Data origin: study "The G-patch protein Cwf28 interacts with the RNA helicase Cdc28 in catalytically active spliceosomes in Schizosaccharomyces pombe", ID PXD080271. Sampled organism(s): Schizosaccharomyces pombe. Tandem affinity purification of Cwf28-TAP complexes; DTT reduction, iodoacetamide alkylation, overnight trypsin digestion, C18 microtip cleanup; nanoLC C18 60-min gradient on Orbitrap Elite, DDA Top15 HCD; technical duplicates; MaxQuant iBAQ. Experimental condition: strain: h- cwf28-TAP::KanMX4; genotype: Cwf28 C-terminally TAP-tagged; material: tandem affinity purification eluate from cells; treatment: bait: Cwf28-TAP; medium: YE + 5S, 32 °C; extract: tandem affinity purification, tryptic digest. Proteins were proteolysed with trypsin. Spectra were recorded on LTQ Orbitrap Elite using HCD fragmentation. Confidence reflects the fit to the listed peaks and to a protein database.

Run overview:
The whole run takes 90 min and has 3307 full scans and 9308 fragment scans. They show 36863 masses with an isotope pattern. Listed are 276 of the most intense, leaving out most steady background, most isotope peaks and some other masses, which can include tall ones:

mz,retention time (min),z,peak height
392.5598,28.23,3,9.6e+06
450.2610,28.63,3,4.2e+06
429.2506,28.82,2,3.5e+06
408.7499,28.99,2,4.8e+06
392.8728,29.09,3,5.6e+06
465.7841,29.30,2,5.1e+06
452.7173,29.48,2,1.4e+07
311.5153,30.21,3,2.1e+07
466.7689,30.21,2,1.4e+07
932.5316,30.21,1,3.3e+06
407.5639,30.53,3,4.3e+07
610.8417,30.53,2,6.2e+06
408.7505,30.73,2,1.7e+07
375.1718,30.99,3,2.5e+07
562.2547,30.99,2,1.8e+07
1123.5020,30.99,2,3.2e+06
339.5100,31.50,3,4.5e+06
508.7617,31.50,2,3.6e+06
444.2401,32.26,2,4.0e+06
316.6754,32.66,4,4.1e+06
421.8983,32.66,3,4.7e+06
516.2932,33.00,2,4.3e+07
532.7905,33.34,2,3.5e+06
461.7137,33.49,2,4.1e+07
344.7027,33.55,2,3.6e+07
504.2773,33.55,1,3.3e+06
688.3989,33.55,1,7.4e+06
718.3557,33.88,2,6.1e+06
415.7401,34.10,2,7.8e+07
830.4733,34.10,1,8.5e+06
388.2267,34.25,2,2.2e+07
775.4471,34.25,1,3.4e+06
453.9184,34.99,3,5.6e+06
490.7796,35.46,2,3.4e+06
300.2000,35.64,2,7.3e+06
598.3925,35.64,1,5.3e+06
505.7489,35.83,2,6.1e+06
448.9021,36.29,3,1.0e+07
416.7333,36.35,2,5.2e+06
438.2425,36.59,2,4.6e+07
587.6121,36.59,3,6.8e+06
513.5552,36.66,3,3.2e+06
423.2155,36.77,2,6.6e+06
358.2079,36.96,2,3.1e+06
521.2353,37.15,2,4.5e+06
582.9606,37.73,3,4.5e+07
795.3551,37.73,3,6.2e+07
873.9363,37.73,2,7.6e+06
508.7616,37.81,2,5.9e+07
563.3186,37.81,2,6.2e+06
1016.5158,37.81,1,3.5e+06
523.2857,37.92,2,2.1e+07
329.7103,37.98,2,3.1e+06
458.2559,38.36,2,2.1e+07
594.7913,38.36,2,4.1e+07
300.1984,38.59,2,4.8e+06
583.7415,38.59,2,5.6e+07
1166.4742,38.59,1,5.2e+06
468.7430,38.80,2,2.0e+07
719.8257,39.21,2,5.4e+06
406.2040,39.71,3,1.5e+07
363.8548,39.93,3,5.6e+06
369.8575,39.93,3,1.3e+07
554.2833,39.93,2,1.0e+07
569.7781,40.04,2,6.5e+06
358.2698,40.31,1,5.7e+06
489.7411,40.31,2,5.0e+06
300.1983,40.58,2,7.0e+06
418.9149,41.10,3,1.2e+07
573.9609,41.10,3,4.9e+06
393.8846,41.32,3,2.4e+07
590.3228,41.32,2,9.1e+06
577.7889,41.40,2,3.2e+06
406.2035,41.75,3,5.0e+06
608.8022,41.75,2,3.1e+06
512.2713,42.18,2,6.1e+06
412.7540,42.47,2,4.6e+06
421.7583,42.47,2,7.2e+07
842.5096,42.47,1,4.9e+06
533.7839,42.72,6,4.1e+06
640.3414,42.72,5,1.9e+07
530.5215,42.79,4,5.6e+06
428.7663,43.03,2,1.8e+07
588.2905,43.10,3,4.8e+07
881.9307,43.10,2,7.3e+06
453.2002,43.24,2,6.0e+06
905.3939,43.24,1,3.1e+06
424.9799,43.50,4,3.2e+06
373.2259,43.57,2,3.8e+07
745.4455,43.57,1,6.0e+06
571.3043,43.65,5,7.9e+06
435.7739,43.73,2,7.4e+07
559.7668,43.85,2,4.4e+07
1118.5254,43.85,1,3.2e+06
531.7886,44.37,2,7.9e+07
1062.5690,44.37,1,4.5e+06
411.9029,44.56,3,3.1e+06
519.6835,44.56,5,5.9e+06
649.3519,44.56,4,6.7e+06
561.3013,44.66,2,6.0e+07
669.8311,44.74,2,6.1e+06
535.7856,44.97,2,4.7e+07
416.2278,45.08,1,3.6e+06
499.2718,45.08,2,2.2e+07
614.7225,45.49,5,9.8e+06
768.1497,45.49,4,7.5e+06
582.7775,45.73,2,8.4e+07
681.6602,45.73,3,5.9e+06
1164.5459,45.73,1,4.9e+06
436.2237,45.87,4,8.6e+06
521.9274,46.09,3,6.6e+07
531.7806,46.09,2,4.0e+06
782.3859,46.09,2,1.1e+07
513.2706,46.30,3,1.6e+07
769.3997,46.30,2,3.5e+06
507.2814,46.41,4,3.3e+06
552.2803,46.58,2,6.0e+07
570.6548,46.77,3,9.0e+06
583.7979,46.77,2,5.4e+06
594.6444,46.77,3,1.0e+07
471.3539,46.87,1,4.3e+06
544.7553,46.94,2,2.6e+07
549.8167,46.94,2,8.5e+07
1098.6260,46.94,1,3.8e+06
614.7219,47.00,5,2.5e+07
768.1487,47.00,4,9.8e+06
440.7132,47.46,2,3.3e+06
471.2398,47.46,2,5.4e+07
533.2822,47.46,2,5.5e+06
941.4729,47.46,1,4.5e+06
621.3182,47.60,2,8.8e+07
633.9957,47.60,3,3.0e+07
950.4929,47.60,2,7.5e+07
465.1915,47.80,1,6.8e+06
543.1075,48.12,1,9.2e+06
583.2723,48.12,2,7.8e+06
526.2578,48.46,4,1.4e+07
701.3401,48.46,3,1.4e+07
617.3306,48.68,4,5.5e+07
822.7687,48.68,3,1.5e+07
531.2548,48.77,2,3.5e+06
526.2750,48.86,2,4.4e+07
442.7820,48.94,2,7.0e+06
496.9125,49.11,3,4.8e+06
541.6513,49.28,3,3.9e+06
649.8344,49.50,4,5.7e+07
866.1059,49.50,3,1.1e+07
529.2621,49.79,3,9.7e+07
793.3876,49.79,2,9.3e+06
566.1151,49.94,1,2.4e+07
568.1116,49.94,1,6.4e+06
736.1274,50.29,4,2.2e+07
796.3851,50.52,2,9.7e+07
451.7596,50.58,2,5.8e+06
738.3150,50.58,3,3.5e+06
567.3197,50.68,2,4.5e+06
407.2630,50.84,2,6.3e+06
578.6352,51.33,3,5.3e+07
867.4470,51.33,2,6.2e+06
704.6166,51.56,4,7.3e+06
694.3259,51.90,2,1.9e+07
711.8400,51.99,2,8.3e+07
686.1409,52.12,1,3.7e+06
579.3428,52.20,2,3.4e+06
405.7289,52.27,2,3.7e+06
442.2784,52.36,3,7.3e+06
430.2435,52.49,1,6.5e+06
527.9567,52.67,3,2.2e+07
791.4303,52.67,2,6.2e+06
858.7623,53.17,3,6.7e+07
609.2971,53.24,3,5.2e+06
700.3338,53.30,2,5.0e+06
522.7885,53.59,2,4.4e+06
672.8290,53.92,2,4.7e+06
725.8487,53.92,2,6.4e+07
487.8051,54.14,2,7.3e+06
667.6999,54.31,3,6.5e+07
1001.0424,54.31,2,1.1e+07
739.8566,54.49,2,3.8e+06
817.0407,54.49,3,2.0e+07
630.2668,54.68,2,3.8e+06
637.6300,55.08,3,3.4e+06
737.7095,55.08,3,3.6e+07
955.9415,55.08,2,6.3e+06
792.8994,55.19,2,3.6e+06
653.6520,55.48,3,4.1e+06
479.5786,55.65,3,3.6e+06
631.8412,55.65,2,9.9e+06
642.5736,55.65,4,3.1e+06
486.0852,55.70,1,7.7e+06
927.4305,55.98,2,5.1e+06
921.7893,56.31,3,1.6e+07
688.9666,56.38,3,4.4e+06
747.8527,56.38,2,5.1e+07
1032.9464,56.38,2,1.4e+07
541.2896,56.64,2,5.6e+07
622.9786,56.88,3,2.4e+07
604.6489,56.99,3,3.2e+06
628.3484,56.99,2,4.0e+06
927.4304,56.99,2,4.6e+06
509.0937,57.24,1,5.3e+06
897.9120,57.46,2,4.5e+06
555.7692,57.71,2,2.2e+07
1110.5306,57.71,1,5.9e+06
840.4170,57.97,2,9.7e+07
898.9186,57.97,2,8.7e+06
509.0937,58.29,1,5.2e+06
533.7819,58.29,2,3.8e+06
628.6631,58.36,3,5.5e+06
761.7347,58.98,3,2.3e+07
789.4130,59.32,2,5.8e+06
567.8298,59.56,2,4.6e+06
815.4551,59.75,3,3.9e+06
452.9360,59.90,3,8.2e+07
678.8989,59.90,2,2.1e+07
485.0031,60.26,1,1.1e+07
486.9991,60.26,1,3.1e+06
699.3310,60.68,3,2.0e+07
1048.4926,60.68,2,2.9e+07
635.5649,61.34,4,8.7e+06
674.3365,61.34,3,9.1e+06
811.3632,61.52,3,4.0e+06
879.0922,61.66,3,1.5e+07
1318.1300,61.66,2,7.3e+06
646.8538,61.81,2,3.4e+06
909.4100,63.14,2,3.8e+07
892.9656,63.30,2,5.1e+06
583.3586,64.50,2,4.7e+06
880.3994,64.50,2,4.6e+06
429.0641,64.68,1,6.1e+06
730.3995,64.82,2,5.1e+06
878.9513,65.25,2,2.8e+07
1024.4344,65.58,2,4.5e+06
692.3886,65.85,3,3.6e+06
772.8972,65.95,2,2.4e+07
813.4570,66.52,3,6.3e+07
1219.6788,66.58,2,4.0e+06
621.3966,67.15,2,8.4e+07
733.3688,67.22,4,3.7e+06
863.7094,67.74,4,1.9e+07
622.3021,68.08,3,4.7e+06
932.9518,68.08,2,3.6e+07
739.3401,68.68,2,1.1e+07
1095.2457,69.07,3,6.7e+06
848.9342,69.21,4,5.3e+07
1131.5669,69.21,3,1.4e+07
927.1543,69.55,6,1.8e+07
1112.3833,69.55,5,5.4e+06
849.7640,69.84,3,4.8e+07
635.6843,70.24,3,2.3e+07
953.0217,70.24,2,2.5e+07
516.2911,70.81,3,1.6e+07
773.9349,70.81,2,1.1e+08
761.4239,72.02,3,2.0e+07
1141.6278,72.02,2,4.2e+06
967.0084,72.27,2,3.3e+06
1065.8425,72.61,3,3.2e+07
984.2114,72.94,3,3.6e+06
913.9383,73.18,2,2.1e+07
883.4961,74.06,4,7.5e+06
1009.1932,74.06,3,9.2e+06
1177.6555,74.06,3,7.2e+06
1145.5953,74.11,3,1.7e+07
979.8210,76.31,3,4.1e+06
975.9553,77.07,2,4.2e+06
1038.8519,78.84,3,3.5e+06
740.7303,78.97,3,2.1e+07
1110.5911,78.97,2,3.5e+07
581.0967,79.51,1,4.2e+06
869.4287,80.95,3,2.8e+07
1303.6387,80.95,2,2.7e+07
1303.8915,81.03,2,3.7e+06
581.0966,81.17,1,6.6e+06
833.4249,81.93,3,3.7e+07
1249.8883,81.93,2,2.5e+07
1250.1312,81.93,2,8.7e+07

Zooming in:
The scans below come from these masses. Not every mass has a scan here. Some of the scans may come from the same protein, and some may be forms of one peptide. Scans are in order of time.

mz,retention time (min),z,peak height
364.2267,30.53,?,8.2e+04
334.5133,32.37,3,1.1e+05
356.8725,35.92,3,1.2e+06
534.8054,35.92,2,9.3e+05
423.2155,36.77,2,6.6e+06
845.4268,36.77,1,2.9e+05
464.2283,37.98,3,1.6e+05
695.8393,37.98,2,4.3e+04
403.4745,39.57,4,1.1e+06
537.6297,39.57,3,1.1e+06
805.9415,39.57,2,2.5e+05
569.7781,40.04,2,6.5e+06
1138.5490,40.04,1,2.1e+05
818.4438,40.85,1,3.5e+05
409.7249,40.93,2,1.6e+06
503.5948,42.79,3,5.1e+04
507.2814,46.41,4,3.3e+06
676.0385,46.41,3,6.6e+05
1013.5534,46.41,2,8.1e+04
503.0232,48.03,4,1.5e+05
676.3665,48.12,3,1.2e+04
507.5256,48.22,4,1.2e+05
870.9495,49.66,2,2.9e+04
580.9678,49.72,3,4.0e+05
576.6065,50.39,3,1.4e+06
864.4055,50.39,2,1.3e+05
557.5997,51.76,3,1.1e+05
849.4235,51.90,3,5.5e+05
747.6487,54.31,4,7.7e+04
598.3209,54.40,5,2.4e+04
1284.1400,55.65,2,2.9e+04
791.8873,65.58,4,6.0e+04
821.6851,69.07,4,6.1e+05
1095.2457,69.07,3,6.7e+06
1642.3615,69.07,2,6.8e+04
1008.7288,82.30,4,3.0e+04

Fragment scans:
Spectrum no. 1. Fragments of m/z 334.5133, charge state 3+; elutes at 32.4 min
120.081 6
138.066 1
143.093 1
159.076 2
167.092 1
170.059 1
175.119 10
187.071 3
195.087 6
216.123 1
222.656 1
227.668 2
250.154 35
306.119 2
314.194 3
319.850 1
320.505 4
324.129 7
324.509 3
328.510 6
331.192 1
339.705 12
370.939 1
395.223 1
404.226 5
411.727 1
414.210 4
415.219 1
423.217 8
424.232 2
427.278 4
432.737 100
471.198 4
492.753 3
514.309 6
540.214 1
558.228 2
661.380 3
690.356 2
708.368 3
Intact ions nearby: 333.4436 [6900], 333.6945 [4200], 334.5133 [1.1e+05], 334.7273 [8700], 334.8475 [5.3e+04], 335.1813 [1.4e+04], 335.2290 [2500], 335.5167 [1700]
Call: HGEFSLRR
Probability: 0.99
Ions assigned: y1 at 175.119, y3^2 at 222.656, y5^2 at 339.705, y6^2 at 404.226, y7^2 at 432.737, b2 at 195.087, b3 at 324.129, b4 at 471.198, b5 at 558.228, b7^2 at 414.210, y2-17 at 314.194, y3-17 at 427.278, y4-17 at 514.309, y5-17 at 661.380, y5-17^2 at 331.192, y6-18^2 at 395.223, b3-18 at 306.119, b5-18 at 540.214, a2 at 167.092, p-18^3 at 328.510, internal GE-28 at 159.076, internal GE at 187.071, imm(F) at 120.081

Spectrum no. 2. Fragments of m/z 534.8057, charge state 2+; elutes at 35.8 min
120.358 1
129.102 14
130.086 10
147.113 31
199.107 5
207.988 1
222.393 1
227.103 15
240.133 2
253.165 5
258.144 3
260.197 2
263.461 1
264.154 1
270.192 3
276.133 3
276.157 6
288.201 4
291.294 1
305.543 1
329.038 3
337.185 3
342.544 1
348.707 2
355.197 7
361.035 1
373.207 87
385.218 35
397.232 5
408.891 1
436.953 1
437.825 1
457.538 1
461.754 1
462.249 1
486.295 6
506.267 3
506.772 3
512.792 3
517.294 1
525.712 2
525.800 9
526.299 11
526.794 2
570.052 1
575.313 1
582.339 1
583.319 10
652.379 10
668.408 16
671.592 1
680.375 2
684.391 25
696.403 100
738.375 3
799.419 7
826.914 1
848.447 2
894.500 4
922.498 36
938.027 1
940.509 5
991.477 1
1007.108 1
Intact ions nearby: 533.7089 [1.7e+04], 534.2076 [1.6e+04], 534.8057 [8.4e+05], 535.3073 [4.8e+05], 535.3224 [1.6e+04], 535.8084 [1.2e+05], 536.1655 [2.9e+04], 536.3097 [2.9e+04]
Call: LRDPTLPEK
Probability: 0.99
Ions assigned: y1 at 147.113, y2 at 276.157, y3 at 373.207, y4 at 486.295, y6 at 684.391, y7 at 799.419, b2 at 270.192, b3 at 385.218, b5 at 583.319, b6 at 696.403, b6^2 at 348.707, b7^2 at 397.232, b8 at 922.498, b8^2 at 461.754, y1-18 at 129.102, y1-17 at 130.086, y2-18 at 258.144, y3-18 at 355.197, b2-17 at 253.165, a6 at 668.408, a8 at 894.500, p-18^2 at 525.800, internal PT at 199.107, internal PE at 227.103, p-18^2 M+1 at 526.299

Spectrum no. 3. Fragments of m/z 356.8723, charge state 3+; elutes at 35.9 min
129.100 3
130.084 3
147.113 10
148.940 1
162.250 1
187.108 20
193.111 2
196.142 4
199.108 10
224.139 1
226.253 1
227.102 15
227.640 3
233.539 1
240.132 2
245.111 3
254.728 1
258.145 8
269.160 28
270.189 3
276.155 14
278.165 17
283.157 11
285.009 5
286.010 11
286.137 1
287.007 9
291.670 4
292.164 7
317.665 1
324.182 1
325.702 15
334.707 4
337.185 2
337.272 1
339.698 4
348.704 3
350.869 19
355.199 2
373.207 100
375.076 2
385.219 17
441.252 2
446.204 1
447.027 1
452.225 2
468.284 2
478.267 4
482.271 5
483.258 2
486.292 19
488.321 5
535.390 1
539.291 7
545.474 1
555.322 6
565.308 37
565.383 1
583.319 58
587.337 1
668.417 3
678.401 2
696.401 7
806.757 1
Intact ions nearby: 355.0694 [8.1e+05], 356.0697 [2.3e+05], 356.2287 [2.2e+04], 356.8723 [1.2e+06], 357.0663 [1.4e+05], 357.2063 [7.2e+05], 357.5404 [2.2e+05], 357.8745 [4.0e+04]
The same neutral mass as scan 2, in a different charge state and at about the same time. Shared peaks include scan 2's b3, b5, b6, b6^2, y1, y2, y3 and y4.
Call: LRDPTLPEK
Probability: 0.99
Ions assigned: y1 at 147.113, y2 at 276.155, y3 at 373.207, y3^2 at 187.108, y4 at 486.292, y5 at 587.337, y8^2 at 478.267, b2 at 270.189, b3 at 385.219, b3^2 at 193.111, b4 at 482.271, b5 at 583.319, b5^2 at 292.164, b6 at 696.401, b6^2 at 348.704, y1-17 at 130.084, y2-18 at 258.145, y3-18 at 355.199, y4-18 at 468.284, b5-18 at 565.308, b5-18^2 at 283.157, b6-18^2 at 339.698, a5 at 555.322, p-18^3 at 350.869, internal PT at 199.108, internal PE at 227.102

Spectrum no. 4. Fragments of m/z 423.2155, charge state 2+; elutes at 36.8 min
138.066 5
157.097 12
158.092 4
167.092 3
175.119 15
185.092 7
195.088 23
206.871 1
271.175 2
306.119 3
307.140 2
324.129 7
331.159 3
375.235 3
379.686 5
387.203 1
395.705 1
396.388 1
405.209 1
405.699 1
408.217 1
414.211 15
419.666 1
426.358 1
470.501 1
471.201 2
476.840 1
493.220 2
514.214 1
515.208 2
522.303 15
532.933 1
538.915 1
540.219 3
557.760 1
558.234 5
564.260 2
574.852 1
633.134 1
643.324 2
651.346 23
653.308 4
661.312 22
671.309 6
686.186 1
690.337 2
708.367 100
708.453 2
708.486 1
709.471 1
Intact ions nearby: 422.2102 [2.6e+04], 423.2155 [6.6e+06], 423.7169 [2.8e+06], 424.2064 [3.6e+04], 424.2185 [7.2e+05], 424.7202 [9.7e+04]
Against scan 1, the neutral mass is about 156.10 Da lighter. Shared peaks include that scan's b2, b3, b4, b5 and y1.
Call: HGEFSLR
Probability: 0.99
Ions assigned: y1 at 175.119, y3 at 375.235, y4 at 522.303, y5 at 651.346, y6 at 708.367, b2 at 195.088, b3 at 324.129, b4 at 471.201, b5 at 558.234, b6 at 671.309, y1-17 at 158.092, y2-17 at 271.175, b3-18 at 306.119, b5-18 at 540.219, b6-18 at 653.308, a2 at 167.092, a6 at 643.324, p-18^2 at 414.211

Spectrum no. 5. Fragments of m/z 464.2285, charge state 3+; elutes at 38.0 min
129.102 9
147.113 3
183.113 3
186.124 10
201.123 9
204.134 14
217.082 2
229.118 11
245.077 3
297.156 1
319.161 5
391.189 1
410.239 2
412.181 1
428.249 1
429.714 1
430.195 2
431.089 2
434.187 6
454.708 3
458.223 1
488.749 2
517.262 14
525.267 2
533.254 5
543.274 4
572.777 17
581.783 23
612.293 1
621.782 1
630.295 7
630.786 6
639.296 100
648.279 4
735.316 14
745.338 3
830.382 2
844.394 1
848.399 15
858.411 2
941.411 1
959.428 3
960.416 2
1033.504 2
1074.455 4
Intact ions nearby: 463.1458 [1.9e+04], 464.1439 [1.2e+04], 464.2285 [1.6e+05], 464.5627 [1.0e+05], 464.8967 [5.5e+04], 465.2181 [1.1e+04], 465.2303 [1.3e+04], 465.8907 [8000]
Call: IDEGKLSDVDDGK
Probability: 0.99
Ions assigned: y1 at 147.113, y2 at 204.134, y3 at 319.161, y4 at 434.187, y5 at 533.254, y6 at 648.279, y7 at 735.316, y8 at 848.399, y9^2 at 488.749, y10 at 1033.504, y10^2 at 517.262, y11^2 at 581.783, y12^2 at 639.296, b2 at 229.118, b5 at 543.274, b8 at 858.411, b8^2 at 429.714, y1-18 at 129.102, y2-18 at 186.124, y8-18 at 830.382, y11-18^2 at 572.777, y12-18^2 at 630.295, y12-17^2 at 630.786, b5-18 at 525.267, a2 at 201.123, p-18^3 at 458.223, internal DE-28 at 217.082, internal DE at 245.077, internal EGKL at 428.249, internal DEGK at 430.195

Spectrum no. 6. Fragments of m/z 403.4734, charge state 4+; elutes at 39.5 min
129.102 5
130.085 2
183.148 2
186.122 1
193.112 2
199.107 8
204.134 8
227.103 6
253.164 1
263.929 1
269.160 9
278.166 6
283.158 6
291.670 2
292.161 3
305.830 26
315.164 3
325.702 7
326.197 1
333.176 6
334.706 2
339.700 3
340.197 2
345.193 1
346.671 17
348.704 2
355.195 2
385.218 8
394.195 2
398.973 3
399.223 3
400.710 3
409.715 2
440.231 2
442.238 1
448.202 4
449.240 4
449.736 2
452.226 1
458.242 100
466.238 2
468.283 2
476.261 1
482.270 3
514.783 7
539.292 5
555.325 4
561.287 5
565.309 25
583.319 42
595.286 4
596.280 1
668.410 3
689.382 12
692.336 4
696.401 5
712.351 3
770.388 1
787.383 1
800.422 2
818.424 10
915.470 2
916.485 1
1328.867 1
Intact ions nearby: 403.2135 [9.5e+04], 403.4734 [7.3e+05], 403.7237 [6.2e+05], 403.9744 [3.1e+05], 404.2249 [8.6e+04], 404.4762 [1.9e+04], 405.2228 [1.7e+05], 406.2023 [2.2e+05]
Against scan 2, this peptide measures about 542.27 Da heavier. Shared peaks include that scan's b3, b5, b6 and b6^2. Shifted by that mass: scan 2's y1 to 689.382 (y6 here), y2 to 818.424 (y7 here), y3 to 915.470 (y8 here).
Call: LRDPTLPEKIDEGK
Probability: 0.99
Ions assigned: y2 at 204.134, y3 at 333.176, y4 at 448.202, y5 at 561.287, y6 at 689.382, y6^2 at 345.193, y7 at 818.424, y7^2 at 409.715, y8 at 915.470, y8^2 at 458.242, y8^3 at 305.830, y9^2 at 514.783, y10^2 at 565.309, b3 at 385.218, b3^2 at 193.112, b4 at 482.270, b5 at 583.319, b5^2 at 292.161, b6 at 696.401, b6^2 at 348.704, y1-18 at 129.102, y1-17 at 130.085, y2-18 at 186.122, y3-18 at 315.164, y7-18^2 at 400.710, y8-18^2 at 449.240, b2-17 at 253.164, b5-18^2 at 283.158, b6-18^2 at 339.700, a5 at 555.325, a6 at 668.410, p-18^4 at 398.973, internal PT at 199.107, internal PE at 227.103, internal PEK at 355.195, internal LPEK at 468.283, internal PEKIDE at 712.351, p-18^4 M+1 at 399.223

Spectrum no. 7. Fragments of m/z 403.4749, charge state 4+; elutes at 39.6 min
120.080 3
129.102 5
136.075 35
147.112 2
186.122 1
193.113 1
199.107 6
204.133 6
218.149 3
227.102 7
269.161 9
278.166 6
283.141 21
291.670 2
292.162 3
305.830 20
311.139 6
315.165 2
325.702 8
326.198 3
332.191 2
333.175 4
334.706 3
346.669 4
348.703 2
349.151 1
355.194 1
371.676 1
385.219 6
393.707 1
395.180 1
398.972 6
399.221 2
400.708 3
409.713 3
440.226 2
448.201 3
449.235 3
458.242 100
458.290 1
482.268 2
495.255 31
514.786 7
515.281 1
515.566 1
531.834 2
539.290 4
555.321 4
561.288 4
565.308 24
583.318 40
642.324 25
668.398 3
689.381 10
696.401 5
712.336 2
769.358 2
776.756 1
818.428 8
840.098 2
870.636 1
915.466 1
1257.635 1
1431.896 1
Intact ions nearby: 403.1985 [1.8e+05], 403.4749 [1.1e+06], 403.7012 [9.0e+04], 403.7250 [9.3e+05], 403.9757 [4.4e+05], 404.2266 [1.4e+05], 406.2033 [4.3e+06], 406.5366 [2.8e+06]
The same precursor as scan 6 and at about the same time. Recurring here: that scan's y6, y7, y7^2, y8, y8^2, y8^3, y9^2 and y10^2.
Call: LRDPTLPEKIDEGK
Probability: 0.99
Ions assigned: y1 at 147.112, y2 at 204.133, y3 at 333.175, y4 at 448.201, y5 at 561.288, y6 at 689.381, y7 at 818.428, y7^2 at 409.713, y8 at 915.466, y8^2 at 458.242, y8^3 at 305.830, y9^2 at 514.786, y10^2 at 565.308, b3 at 385.219, b3^2 at 193.113, b4 at 482.268, b5 at 583.318, b5^2 at 292.162, b6 at 696.401, b6^2 at 348.703, y1-18 at 129.102, y2-18 at 186.122, y3-18 at 315.165, y7-18^2 at 400.708, y8-18^2 at 449.235, a5 at 555.321, p-18^4 at 398.972, p-17^4 at 399.221, internal PT at 199.107, internal PE at 227.102, internal PEK at 355.194

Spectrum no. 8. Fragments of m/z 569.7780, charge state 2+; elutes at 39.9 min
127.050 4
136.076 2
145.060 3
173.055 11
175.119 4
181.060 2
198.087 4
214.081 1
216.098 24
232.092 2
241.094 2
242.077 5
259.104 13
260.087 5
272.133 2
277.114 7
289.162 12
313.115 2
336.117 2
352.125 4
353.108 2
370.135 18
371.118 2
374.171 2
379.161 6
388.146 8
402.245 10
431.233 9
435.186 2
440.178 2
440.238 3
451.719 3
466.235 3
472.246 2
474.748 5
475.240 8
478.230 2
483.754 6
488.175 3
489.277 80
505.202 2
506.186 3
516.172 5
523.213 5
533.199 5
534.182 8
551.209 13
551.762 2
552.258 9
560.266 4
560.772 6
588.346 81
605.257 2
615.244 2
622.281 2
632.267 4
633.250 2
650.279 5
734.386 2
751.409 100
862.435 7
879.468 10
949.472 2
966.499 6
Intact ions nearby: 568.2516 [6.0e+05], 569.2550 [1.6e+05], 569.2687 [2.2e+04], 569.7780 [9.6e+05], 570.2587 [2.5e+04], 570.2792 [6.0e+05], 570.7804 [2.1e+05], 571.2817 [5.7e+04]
Call: GDSQYVSINR
Probability: 0.99
Ions assigned: y1 at 175.119, y2 at 289.162, y3 at 402.245, y4 at 489.277, y5 at 588.346, y6 at 751.409, y7 at 879.468, y7^2 at 440.238, y8 at 966.499, y8^2 at 483.754, b2 at 173.055, b3 at 260.087, b4 at 388.146, b5 at 551.209, b6 at 650.279, y2-17 at 272.133, y4-17 at 472.246, y6-17 at 734.386, y7-17 at 862.435, y7-18^2 at 431.233, y8-17 at 949.472, y8-18^2 at 474.748, y8-17^2 at 475.240, b3-18 at 242.077, b4-18 at 370.135, b4-17 at 371.118, b5-18 at 533.199, b5-17 at 534.182, b6-18 at 632.267, b6-17 at 633.250, a2 at 145.060, a3 at 232.092, a5 at 523.213, a6 at 622.281, p-18^2 at 560.772, internal SQ-18 at 198.087, internal SQ at 216.098, internal SQY at 379.161, internal SQYV at 478.230, imm(Y) at 136.076

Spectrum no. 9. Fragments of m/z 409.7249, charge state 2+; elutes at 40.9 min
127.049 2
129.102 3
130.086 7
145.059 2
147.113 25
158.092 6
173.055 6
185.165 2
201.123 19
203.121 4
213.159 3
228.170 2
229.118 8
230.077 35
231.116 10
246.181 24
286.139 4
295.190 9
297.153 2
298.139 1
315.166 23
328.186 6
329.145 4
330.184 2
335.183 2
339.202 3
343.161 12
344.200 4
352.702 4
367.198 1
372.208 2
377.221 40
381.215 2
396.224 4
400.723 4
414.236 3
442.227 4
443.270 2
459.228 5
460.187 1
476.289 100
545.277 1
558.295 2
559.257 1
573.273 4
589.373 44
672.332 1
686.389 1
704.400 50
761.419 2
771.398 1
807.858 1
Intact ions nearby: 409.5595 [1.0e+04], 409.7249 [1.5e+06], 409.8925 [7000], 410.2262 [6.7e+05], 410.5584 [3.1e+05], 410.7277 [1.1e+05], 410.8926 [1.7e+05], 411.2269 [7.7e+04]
Call: GGDIVMVK
Probability: 0.99
Ions assigned: y1 at 147.113, y2 at 246.181, y3 at 377.221, y4 at 476.289, y5 at 589.373, y5^2 at 295.190, y6 at 704.400, y6^2 at 352.702, y7 at 761.419, y7^2 at 381.215, b3 at 230.077, b4 at 343.161, b5 at 442.227, b6 at 573.273, b7 at 672.332, y1-18 at 129.102, y1-17 at 130.086, y2-18 at 228.170, y6-18 at 686.389, y7-18^2 at 372.208, a4 at 315.166, a5 at 414.236, a6 at 545.277, p-18^2 at 400.723, internal GD-28 at 145.059, internal GD at 173.055, internal IV-28 at 185.165, internal DI-28 at 201.123, internal VM-28 at 203.121, internal IV at 213.159, internal DI at 229.118, internal VM at 231.116, internal GDI at 286.139, internal DIV at 328.186, internal VMV at 330.184, internal IVM at 344.200, internal IVMV at 443.270, internal DIVM at 459.228

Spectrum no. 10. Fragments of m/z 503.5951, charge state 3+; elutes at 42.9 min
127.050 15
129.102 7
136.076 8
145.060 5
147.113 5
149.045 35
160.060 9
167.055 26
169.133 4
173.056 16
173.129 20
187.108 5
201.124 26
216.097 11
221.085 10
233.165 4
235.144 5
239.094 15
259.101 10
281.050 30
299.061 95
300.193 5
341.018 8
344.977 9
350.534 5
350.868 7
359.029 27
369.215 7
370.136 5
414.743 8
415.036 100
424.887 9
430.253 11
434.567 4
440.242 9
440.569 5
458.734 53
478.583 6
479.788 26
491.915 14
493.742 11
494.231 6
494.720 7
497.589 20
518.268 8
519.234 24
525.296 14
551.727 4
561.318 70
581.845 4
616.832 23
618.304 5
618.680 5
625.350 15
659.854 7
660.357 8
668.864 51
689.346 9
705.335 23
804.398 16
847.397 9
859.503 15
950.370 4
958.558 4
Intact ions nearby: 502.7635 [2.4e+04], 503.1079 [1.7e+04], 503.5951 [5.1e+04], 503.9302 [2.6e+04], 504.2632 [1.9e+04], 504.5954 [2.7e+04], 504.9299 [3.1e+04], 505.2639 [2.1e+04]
Against scan 8, this peptide measures about 370.22 Da heavier. Recurring here: that scan's b2. Shifted by that mass, divided by the ion's charge: that scan's y4 to 859.503 (y7 here), y7^2 to 625.350 (y10^2 here), y8^2 to 668.864 (y11^2 here).
Call: GDSQYVSINRLEK
Probability: 0.99
Ions assigned: y1 at 147.113, y7 at 859.503, y7^2 at 430.253, y8^2 at 479.788, y9^2 at 561.318, y10^2 at 625.350, y11^2 at 668.864, b2 at 173.056, y1-18 at 129.102, y10-17^2 at 616.832, y11-18^2 at 659.854, y11-17^2 at 660.357, b4-18 at 370.136, a2 at 145.060, p-18^3 at 497.589, internal VSI at 300.193, imm(Y) at 136.076

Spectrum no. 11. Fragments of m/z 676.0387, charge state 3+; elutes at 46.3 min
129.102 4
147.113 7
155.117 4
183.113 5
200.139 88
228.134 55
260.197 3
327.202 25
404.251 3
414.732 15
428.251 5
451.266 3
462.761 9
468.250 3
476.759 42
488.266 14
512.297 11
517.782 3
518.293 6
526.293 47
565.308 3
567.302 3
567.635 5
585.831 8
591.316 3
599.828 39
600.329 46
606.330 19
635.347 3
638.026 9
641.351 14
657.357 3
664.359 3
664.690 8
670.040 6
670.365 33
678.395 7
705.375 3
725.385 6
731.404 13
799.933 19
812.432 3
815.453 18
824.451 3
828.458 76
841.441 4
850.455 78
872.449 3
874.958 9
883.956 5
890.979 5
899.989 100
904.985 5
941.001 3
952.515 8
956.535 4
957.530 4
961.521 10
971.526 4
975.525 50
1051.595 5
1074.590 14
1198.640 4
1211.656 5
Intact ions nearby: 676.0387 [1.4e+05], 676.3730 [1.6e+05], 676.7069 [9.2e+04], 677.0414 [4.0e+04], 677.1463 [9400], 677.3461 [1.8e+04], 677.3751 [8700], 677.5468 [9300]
Call: NLVTHLHHVFPNVNGSIK
Probability: 0.99
Ions assigned: y1 at 147.113, y2 at 260.197, y4 at 404.251, y5 at 518.293, y7 at 731.404, y8 at 828.458, y8^2 at 414.732, y9 at 975.525, y9^2 at 488.266, y10 at 1074.590, y11 at 1211.656, y11^2 at 606.330, y14^2 at 799.933, y15^2 at 850.455, y15^3 at 567.302, y16^2 at 899.989, y17^2 at 956.535, y17^3 at 638.026, b2 at 228.134, b3 at 327.202, b4 at 428.251, b5 at 565.308, b6 at 678.395, b7 at 815.453, b8 at 952.515, b8^2 at 476.759, b9^2 at 526.293, b10 at 1198.640, b10^2 at 599.828, b12^2 at 705.375, b16^2 at 883.956, y1-18 at 129.102, y6-17 at 600.329, y16-18^2 at 890.979, b8-17^2 at 468.250, b9-17^2 at 517.782, b10-17^2 at 591.316, b16-18^2 at 874.958, a2 at 200.139, p-18^3 at 670.040, p-17^3 at 670.365, internal LVTH at 451.266, y15^3 M+1 at 567.635

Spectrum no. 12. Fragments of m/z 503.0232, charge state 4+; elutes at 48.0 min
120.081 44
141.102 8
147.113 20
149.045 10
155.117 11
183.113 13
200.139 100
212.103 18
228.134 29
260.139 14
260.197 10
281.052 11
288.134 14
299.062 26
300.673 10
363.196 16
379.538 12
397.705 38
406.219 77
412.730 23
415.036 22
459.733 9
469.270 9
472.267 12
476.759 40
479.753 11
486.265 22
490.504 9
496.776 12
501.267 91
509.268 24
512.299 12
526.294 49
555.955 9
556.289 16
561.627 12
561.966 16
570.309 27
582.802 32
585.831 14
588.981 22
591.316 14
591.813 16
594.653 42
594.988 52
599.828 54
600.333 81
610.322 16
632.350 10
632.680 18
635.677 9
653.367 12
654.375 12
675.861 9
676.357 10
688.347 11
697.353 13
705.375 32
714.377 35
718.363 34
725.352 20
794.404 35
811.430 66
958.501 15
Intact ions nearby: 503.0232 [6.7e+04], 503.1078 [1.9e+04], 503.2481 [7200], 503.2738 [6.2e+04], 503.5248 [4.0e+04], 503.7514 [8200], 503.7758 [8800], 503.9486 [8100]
Against scan 11, the neutral mass is about 17.03 Da lighter. Recurring here: that scan's b2, b8^2, b9^2, b10^2, b12^2, y1 and y2. Shifted by that mass, divided by the ion's charge: that scan's y5 to 501.267, y7 to 714.377, y8 to 811.430, y8^2 to 406.219, y9 to 958.501.
Call: NLVTHLHHVFPNVN[-17.0265]GSIK
Probability: 0.70
Ions assigned: y1 at 147.113, y2 at 260.197, y5 at 501.267, y6 at 600.333, y6^2 at 300.673, y7 at 714.377, y8 at 811.430, y8^2 at 406.219, y9 at 958.501, y9^2 at 479.753, y15^3 at 561.627, y16^3 at 594.653, y17^3 at 632.350, b2 at 228.134, b8^2 at 476.759, b9^2 at 526.294, b10^2 at 599.828, b12^2 at 705.375, y7-17 at 697.353, y8-17 at 794.404, y8-17^2 at 397.705, b10-17^2 at 591.316, a2 at 200.139, internal PN at 212.103, imm(F) at 120.081, y15^3 M+1 at 561.966, b10-17^2 M+1 at 591.813, y16^3 M+1 at 594.988, y17^3 M+1 at 632.680

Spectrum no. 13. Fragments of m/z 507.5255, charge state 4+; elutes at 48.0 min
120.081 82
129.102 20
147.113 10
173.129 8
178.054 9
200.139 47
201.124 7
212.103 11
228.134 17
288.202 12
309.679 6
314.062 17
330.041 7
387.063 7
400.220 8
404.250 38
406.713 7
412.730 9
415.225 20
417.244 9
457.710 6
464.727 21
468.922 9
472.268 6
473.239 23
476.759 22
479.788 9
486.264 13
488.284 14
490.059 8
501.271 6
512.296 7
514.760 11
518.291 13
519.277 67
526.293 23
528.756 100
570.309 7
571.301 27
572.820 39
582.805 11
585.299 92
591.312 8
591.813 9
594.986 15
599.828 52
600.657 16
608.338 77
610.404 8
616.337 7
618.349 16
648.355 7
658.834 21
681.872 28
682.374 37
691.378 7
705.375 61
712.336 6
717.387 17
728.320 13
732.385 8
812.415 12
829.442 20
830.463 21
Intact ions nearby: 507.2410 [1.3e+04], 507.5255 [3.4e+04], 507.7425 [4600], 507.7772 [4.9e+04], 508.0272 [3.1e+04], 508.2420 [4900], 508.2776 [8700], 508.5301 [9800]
Against scan 11, the neutral mass is about 0.98 Da heavier. Recurring here: scan 11's b2, b8^2, b9^2, b10^2, b12^2, y1 and y4. Moved by the same mass, divided by the ion's charge: that scan's y5 to 519.277, y7 to 732.385, y8 to 829.442, y8^2 to 415.225.
Call: NLVTHLHHVFPNVN[+0.9840]GSIK
Probability: 0.98
Ions assigned: y1 at 147.113, y4 at 404.250, y5 at 519.277, y6 at 618.349, y6^2 at 309.679, y7 at 732.385, y8 at 829.442, y8^2 at 415.225, y16^3 at 600.657, b2 at 228.134, b8^2 at 476.759, b9^2 at 526.293, b10^2 at 599.828, b10^3 at 400.220, b11^2 at 648.355, b12^2 at 705.375, b14^2 at 812.415, y1-18 at 129.102, y5-18 at 501.271, y8-17^2 at 406.713, b10-17^2 at 591.312, a2 at 200.139, internal VT-28 at 173.129, internal VT at 201.124, internal PN at 212.103, imm(F) at 120.081, b10-17^2 M+1 at 591.813

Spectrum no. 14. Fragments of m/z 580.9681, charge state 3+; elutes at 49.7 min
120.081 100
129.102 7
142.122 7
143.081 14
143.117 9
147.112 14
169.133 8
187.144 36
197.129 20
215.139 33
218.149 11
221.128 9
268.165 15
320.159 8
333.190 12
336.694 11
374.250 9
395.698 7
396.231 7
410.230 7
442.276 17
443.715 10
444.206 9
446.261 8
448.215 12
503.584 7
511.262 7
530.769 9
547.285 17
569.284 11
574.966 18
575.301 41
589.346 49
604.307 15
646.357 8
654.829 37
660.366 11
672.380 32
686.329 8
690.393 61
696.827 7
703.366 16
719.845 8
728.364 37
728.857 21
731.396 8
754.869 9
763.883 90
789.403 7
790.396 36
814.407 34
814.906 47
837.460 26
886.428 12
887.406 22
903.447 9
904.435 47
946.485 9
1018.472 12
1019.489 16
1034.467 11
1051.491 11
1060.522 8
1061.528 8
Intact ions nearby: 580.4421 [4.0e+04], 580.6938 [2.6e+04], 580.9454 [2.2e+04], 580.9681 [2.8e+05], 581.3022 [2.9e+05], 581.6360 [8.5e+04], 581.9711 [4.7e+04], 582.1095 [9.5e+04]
Call: RLTAFTFNSQEDIAK
Probability: 0.99
Ions assigned: y1 at 147.112, y2 at 218.149, y4 at 446.261, y5 at 575.301, y6 at 703.366, y7 at 790.396, y7^2 at 395.698, y8 at 904.435, y9 at 1051.491, b4 at 442.276, b5 at 589.346, b6 at 690.393, b7 at 837.460, y1-18 at 129.102, y6-17 at 686.329, y8-18 at 886.428, y8-17 at 887.406, y8-18^2 at 443.715, y8-17^2 at 444.206, y9-17 at 1034.467, b6-18 at 672.380, b6-18^2 at 336.694, b7-18^2 at 410.230, b9-17^2 at 511.262, b12-18^2 at 696.827, p-18^3 at 574.966, internal LT-28 at 187.144, internal LT-18 at 197.129, internal LT at 215.139, internal TAF at 320.159, imm(F) at 120.081

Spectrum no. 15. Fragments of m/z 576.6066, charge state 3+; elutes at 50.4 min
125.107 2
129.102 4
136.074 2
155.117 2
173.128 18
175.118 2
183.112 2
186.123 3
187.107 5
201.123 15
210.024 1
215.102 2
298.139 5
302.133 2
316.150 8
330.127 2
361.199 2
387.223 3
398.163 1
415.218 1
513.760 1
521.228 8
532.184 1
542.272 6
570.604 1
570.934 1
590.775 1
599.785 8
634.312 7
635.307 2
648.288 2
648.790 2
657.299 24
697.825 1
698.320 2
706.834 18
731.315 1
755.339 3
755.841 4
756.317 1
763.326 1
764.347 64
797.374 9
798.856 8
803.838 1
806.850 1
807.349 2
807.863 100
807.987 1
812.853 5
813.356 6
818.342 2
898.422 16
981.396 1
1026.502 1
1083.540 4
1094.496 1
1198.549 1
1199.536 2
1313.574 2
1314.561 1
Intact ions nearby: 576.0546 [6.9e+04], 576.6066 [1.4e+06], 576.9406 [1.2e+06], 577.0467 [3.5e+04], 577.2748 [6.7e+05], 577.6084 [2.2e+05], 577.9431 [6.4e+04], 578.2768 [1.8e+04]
Call: LSDVDDGKTYIC[+57.0215]WR
Probability: 0.99
Ions assigned: y1 at 175.118, y2 at 361.199, y3 at 521.228, y4 at 634.312, y5 at 797.374, y6 at 898.422, y7^2 at 513.760, y8 at 1083.540, y8^2 at 542.272, y9^2 at 599.785, y10^2 at 657.299, y11^2 at 706.834, y12^2 at 764.347, y13^2 at 807.863, b2 at 201.123, b3 at 316.150, b4 at 415.218, b10 at 1094.496, y9-18^2 at 590.775, y10-18^2 at 648.288, y10-17^2 at 648.790, y11-18^2 at 697.825, y11-17^2 at 698.320, y12-18^2 at 755.339, y13-18^2 at 798.856, b2-18 at 183.112, b3-18 at 298.139, b8-17 at 813.356, a2 at 173.128, a4 at 387.223, p-18^3 at 570.604, p-17^3 at 570.934, internal GK at 186.123, internal DV-28 at 187.107, internal DV at 215.102, internal SDV at 302.133, internal DVD at 330.127, imm(Y) at 136.074, y12-18^2 M+1 at 755.841

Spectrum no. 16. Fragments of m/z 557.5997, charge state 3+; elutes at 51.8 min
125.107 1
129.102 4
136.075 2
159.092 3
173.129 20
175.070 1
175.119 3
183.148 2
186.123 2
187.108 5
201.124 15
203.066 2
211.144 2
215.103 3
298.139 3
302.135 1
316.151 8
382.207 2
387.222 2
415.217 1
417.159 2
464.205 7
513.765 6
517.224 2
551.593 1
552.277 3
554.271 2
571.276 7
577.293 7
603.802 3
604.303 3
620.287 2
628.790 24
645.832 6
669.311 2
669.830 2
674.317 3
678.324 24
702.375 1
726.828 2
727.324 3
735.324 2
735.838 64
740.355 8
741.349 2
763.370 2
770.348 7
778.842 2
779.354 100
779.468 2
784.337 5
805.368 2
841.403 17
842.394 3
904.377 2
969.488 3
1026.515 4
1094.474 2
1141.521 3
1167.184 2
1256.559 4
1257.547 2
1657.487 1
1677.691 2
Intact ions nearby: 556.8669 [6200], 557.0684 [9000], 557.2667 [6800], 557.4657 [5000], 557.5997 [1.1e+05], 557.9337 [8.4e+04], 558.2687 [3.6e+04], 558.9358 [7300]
Relative to scan 15, the neutral mass is about 57.02 Da lighter. Shared peaks include scan 15's b2, b3, b4 and y1. Moved by the same mass: that scan's y3 to 464.205, y4 to 577.293, y5 to 740.355, y6 to 841.403, y8 to 1026.515.
Call: LSDVDDGKTYICWR
Probability: 0.99
Ions assigned: y1 at 175.119, y3 at 464.205, y4 at 577.293, y5 at 740.355, y6 at 841.403, y7 at 969.488, y8 at 1026.515, y8^2 at 513.765, y9^2 at 571.276, y10 at 1256.559, y10^2 at 628.790, y11^2 at 678.324, y12^2 at 735.838, y13^2 at 779.354, b2 at 201.124, b3 at 316.151, b4 at 415.217, b11^2 at 604.303, y11-18^2 at 669.311, y12-18^2 at 726.828, y12-17^2 at 727.324, y13-18^2 at 770.348, b3-18 at 298.139, a2 at 173.129, a4 at 387.222, p-18^3 at 551.593, internal SD-28 at 175.070, internal GK at 186.123, internal DV-28 at 187.108, internal SD at 203.066, internal DV at 215.103, internal SDV at 302.135, internal SDVD at 417.159, imm(Y) at 136.075, imm(W) at 159.092

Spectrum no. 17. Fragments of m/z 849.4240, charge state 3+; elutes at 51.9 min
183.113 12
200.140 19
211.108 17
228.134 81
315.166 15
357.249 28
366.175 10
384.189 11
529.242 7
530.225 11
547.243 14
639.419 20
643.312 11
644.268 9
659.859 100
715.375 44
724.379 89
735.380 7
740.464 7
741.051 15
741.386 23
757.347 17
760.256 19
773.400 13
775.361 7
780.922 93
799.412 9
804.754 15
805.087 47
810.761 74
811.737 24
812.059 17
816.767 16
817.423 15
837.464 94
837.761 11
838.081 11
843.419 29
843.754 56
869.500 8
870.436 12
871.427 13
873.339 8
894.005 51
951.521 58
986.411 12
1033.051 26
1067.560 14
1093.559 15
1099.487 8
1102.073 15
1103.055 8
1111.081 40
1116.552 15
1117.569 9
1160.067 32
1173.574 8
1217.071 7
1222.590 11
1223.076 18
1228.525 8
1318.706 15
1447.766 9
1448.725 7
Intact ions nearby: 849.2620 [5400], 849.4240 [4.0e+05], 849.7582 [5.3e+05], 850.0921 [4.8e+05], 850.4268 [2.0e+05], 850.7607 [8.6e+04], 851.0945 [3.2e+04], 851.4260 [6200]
Call: none found

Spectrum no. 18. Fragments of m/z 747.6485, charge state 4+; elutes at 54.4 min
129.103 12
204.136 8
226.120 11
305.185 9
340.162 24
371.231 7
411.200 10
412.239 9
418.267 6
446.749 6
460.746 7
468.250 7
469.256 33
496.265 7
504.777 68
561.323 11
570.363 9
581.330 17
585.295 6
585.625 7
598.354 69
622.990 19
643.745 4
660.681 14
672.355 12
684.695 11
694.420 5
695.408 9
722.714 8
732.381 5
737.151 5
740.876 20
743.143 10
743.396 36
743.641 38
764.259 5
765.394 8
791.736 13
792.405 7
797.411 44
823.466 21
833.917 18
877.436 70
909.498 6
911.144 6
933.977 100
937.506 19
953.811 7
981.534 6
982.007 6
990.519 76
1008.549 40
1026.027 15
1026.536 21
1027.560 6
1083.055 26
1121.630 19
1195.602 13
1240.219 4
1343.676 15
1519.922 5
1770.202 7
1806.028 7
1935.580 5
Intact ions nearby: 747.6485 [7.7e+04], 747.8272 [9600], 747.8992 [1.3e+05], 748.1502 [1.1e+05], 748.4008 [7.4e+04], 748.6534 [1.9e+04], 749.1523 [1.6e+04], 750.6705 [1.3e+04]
Call: KEINIPQNALISWHPEHANTLYITGK
Probability: 0.99
Ions assigned: y2 at 204.136, y3 at 305.185, y4 at 418.267, y5 at 581.330, y6 at 694.420, y8 at 909.498, y12 at 1343.676, y12^2 at 672.355, y13^2 at 740.876, y14^2 at 833.917, y15^2 at 877.436, y15^3 at 585.295, y16^2 at 933.977, y16^3 at 622.990, y17^2 at 990.519, y17^3 at 660.681, y18^2 at 1026.027, y19^2 at 1083.055, y21^2 at 1195.602, y21^3 at 797.411, b3 at 371.231, b5 at 598.354, b6 at 695.408, b7 at 823.466, b7^2 at 412.239, b8 at 937.506, b8^2 at 469.256, b9 at 1008.549, b9^2 at 504.777, b10 at 1121.630, b10^2 at 561.323, b20^3 at 765.394, y1-18 at 129.103, y8-17^2 at 446.749, y13-17^2 at 732.381, y17-18^2 at 981.534, y17-17^2 at 982.007, b4-17 at 468.250, b8-17^2 at 460.746, b9-17^2 at 496.265, a5 at 570.363, p-18^4 at 743.143, p-17^4 at 743.396, internal PQ at 226.120, internal PQN at 340.162, internal PQNA at 411.200, y15^3 M+1 at 585.625, p-17^4 M+1 at 743.641, y18^2 M+1 at 1026.536

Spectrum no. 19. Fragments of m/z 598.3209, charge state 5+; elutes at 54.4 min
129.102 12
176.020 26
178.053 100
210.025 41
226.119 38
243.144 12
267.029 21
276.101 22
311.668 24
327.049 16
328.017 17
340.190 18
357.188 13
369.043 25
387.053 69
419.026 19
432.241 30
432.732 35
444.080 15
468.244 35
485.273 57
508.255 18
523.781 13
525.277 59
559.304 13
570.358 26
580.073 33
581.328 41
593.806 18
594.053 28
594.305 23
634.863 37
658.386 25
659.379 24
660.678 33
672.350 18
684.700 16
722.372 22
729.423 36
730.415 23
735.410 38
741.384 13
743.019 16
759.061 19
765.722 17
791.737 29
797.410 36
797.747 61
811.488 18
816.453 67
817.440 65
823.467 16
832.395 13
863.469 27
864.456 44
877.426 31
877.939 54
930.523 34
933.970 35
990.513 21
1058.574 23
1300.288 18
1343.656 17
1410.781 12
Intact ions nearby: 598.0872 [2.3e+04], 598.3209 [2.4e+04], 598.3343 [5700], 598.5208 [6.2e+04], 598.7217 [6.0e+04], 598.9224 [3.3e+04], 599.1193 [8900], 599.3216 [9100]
Same neutral mass as scan 18, at another charge and at about the same time. Recurring here: that scan's b7, y5, y12^2, y15^2, y16^2, y17^2, y17^3 and y21^3.
Call: KEINIPQNALISWHPEHANTLYITGK
Probability: 0.90
Ions assigned: y5 at 581.328, y10^2 at 559.304, y12^2 at 672.350, y15^2 at 877.426, y16^2 at 933.970, y17^2 at 990.513, y17^3 at 660.678, y19^3 at 722.372, y21^3 at 797.410, b4 at 485.273, b4^2 at 243.144, b7 at 823.467, y1-18 at 129.102, b4-17 at 468.244, y21^3 M+1 at 797.747

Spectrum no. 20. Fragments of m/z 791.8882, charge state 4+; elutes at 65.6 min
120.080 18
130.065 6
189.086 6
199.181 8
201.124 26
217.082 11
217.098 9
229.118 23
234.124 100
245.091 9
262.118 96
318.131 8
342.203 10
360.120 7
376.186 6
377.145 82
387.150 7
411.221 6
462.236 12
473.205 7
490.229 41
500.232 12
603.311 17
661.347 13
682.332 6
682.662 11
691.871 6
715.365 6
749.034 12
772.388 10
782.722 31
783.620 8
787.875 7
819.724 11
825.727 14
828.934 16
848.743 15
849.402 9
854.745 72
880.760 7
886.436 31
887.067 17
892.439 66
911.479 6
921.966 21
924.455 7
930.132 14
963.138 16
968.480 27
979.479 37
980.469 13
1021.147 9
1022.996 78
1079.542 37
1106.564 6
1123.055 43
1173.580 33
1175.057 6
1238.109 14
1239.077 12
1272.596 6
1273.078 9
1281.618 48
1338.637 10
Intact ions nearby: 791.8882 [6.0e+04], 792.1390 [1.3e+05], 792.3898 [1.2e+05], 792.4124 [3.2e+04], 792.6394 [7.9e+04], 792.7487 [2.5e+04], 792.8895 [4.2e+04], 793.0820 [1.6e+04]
Call: NFDIISETSLSDADLNEFNKHISVGWGR
Probability: 0.99
Ions assigned: y6 at 661.347, y8 at 911.479, y12^2 at 715.365, y13^2 at 772.388, y14^2 at 828.934, y15^2 at 886.436, y16^2 at 921.966, y17^2 at 979.479, y18^2 at 1022.996, y18^3 at 682.332, y19^2 at 1079.542, y20^2 at 1123.055, y20^3 at 749.034, y21^2 at 1173.580, y21^3 at 782.722, y22^2 at 1238.109, y22^3 at 825.727, y23^2 at 1281.618, y23^3 at 854.745, y24^3 at 892.439, y25^3 at 930.132, y26^3 at 968.480, b2 at 262.118, b3 at 377.145, b4 at 490.229, b5 at 603.311, y23-18^2 at 1272.596, b2-17 at 245.091, b3-17 at 360.120, b4-17 at 473.205, a2 at 234.124, a4 at 462.236, internal TS at 189.086, internal IS at 201.124, internal SE at 217.082, internal DI at 229.118, internal SET at 318.131, internal DII at 342.203, internal FDI at 376.186, imm(F) at 120.080, y18^3 M+1 at 682.662

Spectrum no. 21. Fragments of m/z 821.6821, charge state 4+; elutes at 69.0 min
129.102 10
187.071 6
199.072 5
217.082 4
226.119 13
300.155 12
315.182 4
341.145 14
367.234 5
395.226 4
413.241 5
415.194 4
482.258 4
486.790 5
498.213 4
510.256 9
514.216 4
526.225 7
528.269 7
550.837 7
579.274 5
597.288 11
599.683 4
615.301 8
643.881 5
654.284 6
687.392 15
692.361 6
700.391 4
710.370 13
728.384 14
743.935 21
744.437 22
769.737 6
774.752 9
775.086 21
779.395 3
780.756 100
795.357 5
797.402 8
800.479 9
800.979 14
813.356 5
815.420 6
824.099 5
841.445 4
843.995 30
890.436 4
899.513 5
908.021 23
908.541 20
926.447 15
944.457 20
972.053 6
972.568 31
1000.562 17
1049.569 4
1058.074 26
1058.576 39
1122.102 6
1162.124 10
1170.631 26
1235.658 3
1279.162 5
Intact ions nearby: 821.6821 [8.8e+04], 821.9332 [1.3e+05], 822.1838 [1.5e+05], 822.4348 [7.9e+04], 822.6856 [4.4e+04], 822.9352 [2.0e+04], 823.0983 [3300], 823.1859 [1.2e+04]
Call: EGLLDSISEPQDGQQSLLSWKPSGSVLATIK
Probability: 0.99
Ions assigned: y10 at 972.568, y10^2 at 486.790, y11^2 at 550.837, y12^2 at 643.881, y13^2 at 687.392, y14^2 at 743.935, y15^2 at 800.479, y16^2 at 843.995, y17^2 at 908.021, y18^2 at 972.053, y19^2 at 1000.562, y20^2 at 1058.074, y21^2 at 1122.102, y22^2 at 1170.631, y22^3 at 780.756, b2 at 187.071, b3 at 300.155, b4 at 413.241, b5 at 528.269, b6 at 615.301, b7 at 728.384, b8 at 815.420, b9 at 944.457, y1-18 at 129.102, y17-17^2 at 899.513, y20-17^2 at 1049.569, y22-17^2 at 1162.124, b4-18 at 395.226, b5-18 at 510.256, b6-18 at 597.288, b7-18 at 710.370, b8-18 at 797.402, b9-18 at 926.447, a7 at 700.391, internal SE-18 at 199.072, internal SE at 217.082, internal PQ at 226.119, internal WK at 315.182, internal PQD at 341.145, internal PQDGQ at 526.225, internal PQDGQQ at 654.284, y14^2 M+1 at 744.437, y15^2 M+1 at 800.979, y20^2 M+1 at 1058.576

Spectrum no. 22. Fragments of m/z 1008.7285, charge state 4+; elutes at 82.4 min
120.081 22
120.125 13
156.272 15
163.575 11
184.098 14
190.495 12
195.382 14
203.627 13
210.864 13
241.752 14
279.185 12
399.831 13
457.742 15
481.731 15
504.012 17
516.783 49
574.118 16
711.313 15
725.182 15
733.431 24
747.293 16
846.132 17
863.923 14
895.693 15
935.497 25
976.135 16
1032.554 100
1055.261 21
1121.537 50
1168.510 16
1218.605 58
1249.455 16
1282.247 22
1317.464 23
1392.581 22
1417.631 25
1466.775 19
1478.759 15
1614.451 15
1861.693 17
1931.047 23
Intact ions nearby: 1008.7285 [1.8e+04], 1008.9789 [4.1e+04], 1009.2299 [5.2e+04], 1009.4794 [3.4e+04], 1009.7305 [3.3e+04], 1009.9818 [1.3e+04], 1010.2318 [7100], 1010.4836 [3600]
Call: LVEFDSPSFVSDNGDIDEIQSMQFLGEPMAIC[+57.0215]LSLK
Probability: 0.60
Ions assigned: y6 at 733.431, y8 at 935.497, y9 at 1032.554, y9^2 at 516.783, y11 at 1218.605, y13 at 1478.759, b10 at 1121.537, imm(F) at 120.081

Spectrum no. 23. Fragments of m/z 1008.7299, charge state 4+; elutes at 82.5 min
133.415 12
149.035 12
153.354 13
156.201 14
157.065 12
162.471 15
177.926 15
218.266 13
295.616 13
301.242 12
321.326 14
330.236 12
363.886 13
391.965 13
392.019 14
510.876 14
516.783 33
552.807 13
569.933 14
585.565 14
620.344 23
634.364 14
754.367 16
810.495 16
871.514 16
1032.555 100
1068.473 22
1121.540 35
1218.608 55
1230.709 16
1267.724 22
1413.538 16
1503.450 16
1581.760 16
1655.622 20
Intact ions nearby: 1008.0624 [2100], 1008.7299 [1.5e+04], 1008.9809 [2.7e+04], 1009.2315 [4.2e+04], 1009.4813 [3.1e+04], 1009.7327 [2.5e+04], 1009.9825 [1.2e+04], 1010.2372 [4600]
Call: LVEFDSPSFVSDNGDIDEIQSMQFLGEPMAIC[+57.0215]LSLK
Probability: 0.60
Ions assigned: y5 at 620.344, y9 at 1032.555, y9^2 at 516.783, y11 at 1218.608, b10 at 1121.540

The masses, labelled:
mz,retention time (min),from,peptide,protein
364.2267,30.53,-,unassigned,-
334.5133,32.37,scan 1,HGEFSLRR,elp1
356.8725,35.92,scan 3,LRDPTLPEK,elp1
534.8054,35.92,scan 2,LRDPTLPEK,elp1
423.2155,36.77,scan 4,HGEFSLR,elp1
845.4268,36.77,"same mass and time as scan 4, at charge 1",HGEFSLR,elp1
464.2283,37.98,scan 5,IDEGKLSDVDDGK,elp1
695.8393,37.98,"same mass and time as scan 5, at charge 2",IDEGKLSDVDDGK,elp1
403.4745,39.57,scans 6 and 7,LRDPTLPEKIDEGK,elp1
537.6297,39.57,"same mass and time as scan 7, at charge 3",LRDPTLPEKIDEGK,elp1
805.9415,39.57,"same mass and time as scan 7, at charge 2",LRDPTLPEKIDEGK,elp1
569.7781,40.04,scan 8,GDSQYVSINR,elp1
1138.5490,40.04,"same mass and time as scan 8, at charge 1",GDSQYVSINR,elp1
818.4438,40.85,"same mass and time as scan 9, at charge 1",GGDIVMVK,elp1
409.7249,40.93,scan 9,GGDIVMVK,elp1
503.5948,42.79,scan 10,GDSQYVSINRLEK,elp1
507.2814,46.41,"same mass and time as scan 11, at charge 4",NLVTHLHHVFPNVNGSIK,elp1
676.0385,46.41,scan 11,NLVTHLHHVFPNVNGSIK,elp1
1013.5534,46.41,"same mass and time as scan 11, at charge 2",NLVTHLHHVFPNVNGSIK,elp1
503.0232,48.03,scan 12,NLVTHLHHVFPNVN[-17.0265]GSIK (uncertain),"elp1, if the peptide is right"
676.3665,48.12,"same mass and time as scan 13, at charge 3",NLVTHLHHVFPNVN[+0.9840]GSIK,elp1
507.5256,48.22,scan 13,NLVTHLHHVFPNVN[+0.9840]GSIK,elp1
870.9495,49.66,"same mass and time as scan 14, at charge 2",RLTAFTFNSQEDIAK,elp1
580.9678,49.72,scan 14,RLTAFTFNSQEDIAK,elp1
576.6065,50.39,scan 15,LSDVDDGKTYIC[+57.0215]WR,elp1
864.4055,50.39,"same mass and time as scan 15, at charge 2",LSDVDDGKTYIC[+57.0215]WR,elp1
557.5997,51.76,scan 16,LSDVDDGKTYICWR,elp1
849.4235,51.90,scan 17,unassigned,-
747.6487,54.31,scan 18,KEINIPQNALISWHPEHANTLYITGK,elp1
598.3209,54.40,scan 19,KEINIPQNALISWHPEHANTLYITGK,elp1
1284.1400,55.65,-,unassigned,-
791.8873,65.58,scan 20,NFDIISETSLSDADLNEFNKHISVGWGR,elp1
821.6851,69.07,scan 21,EGLLDSISEPQDGQQSLLSWKPSGSVLATIK,elp1
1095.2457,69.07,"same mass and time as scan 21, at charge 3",EGLLDSISEPQDGQQSLLSWKPSGSVLATIK,elp1
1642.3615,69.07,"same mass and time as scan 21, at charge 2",EGLLDSISEPQDGQQSLLSWKPSGSVLATIK,elp1
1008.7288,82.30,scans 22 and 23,LVEFDSPSFVSDNGDIDEIQSMQFLGEPMAIC[+57.0215]LSLK (uncertain),"elp1, if the peptide is right"

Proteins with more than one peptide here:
- Scans 1, 2, 3, 4, 5, 6, 7, 8, 9, 10, 11, 13, 14, 15, 16, 18, 19, 20 and 21: 14 peptides of Elongator complex protein 1 (elp1, O59704). These scans cover residues 3-20, 94-101, 148-175, 189-229, 241-271, 291-298, 338-363 and 441-455 of its 1253 residues. Scans 12, 22 and 23 may belong here too.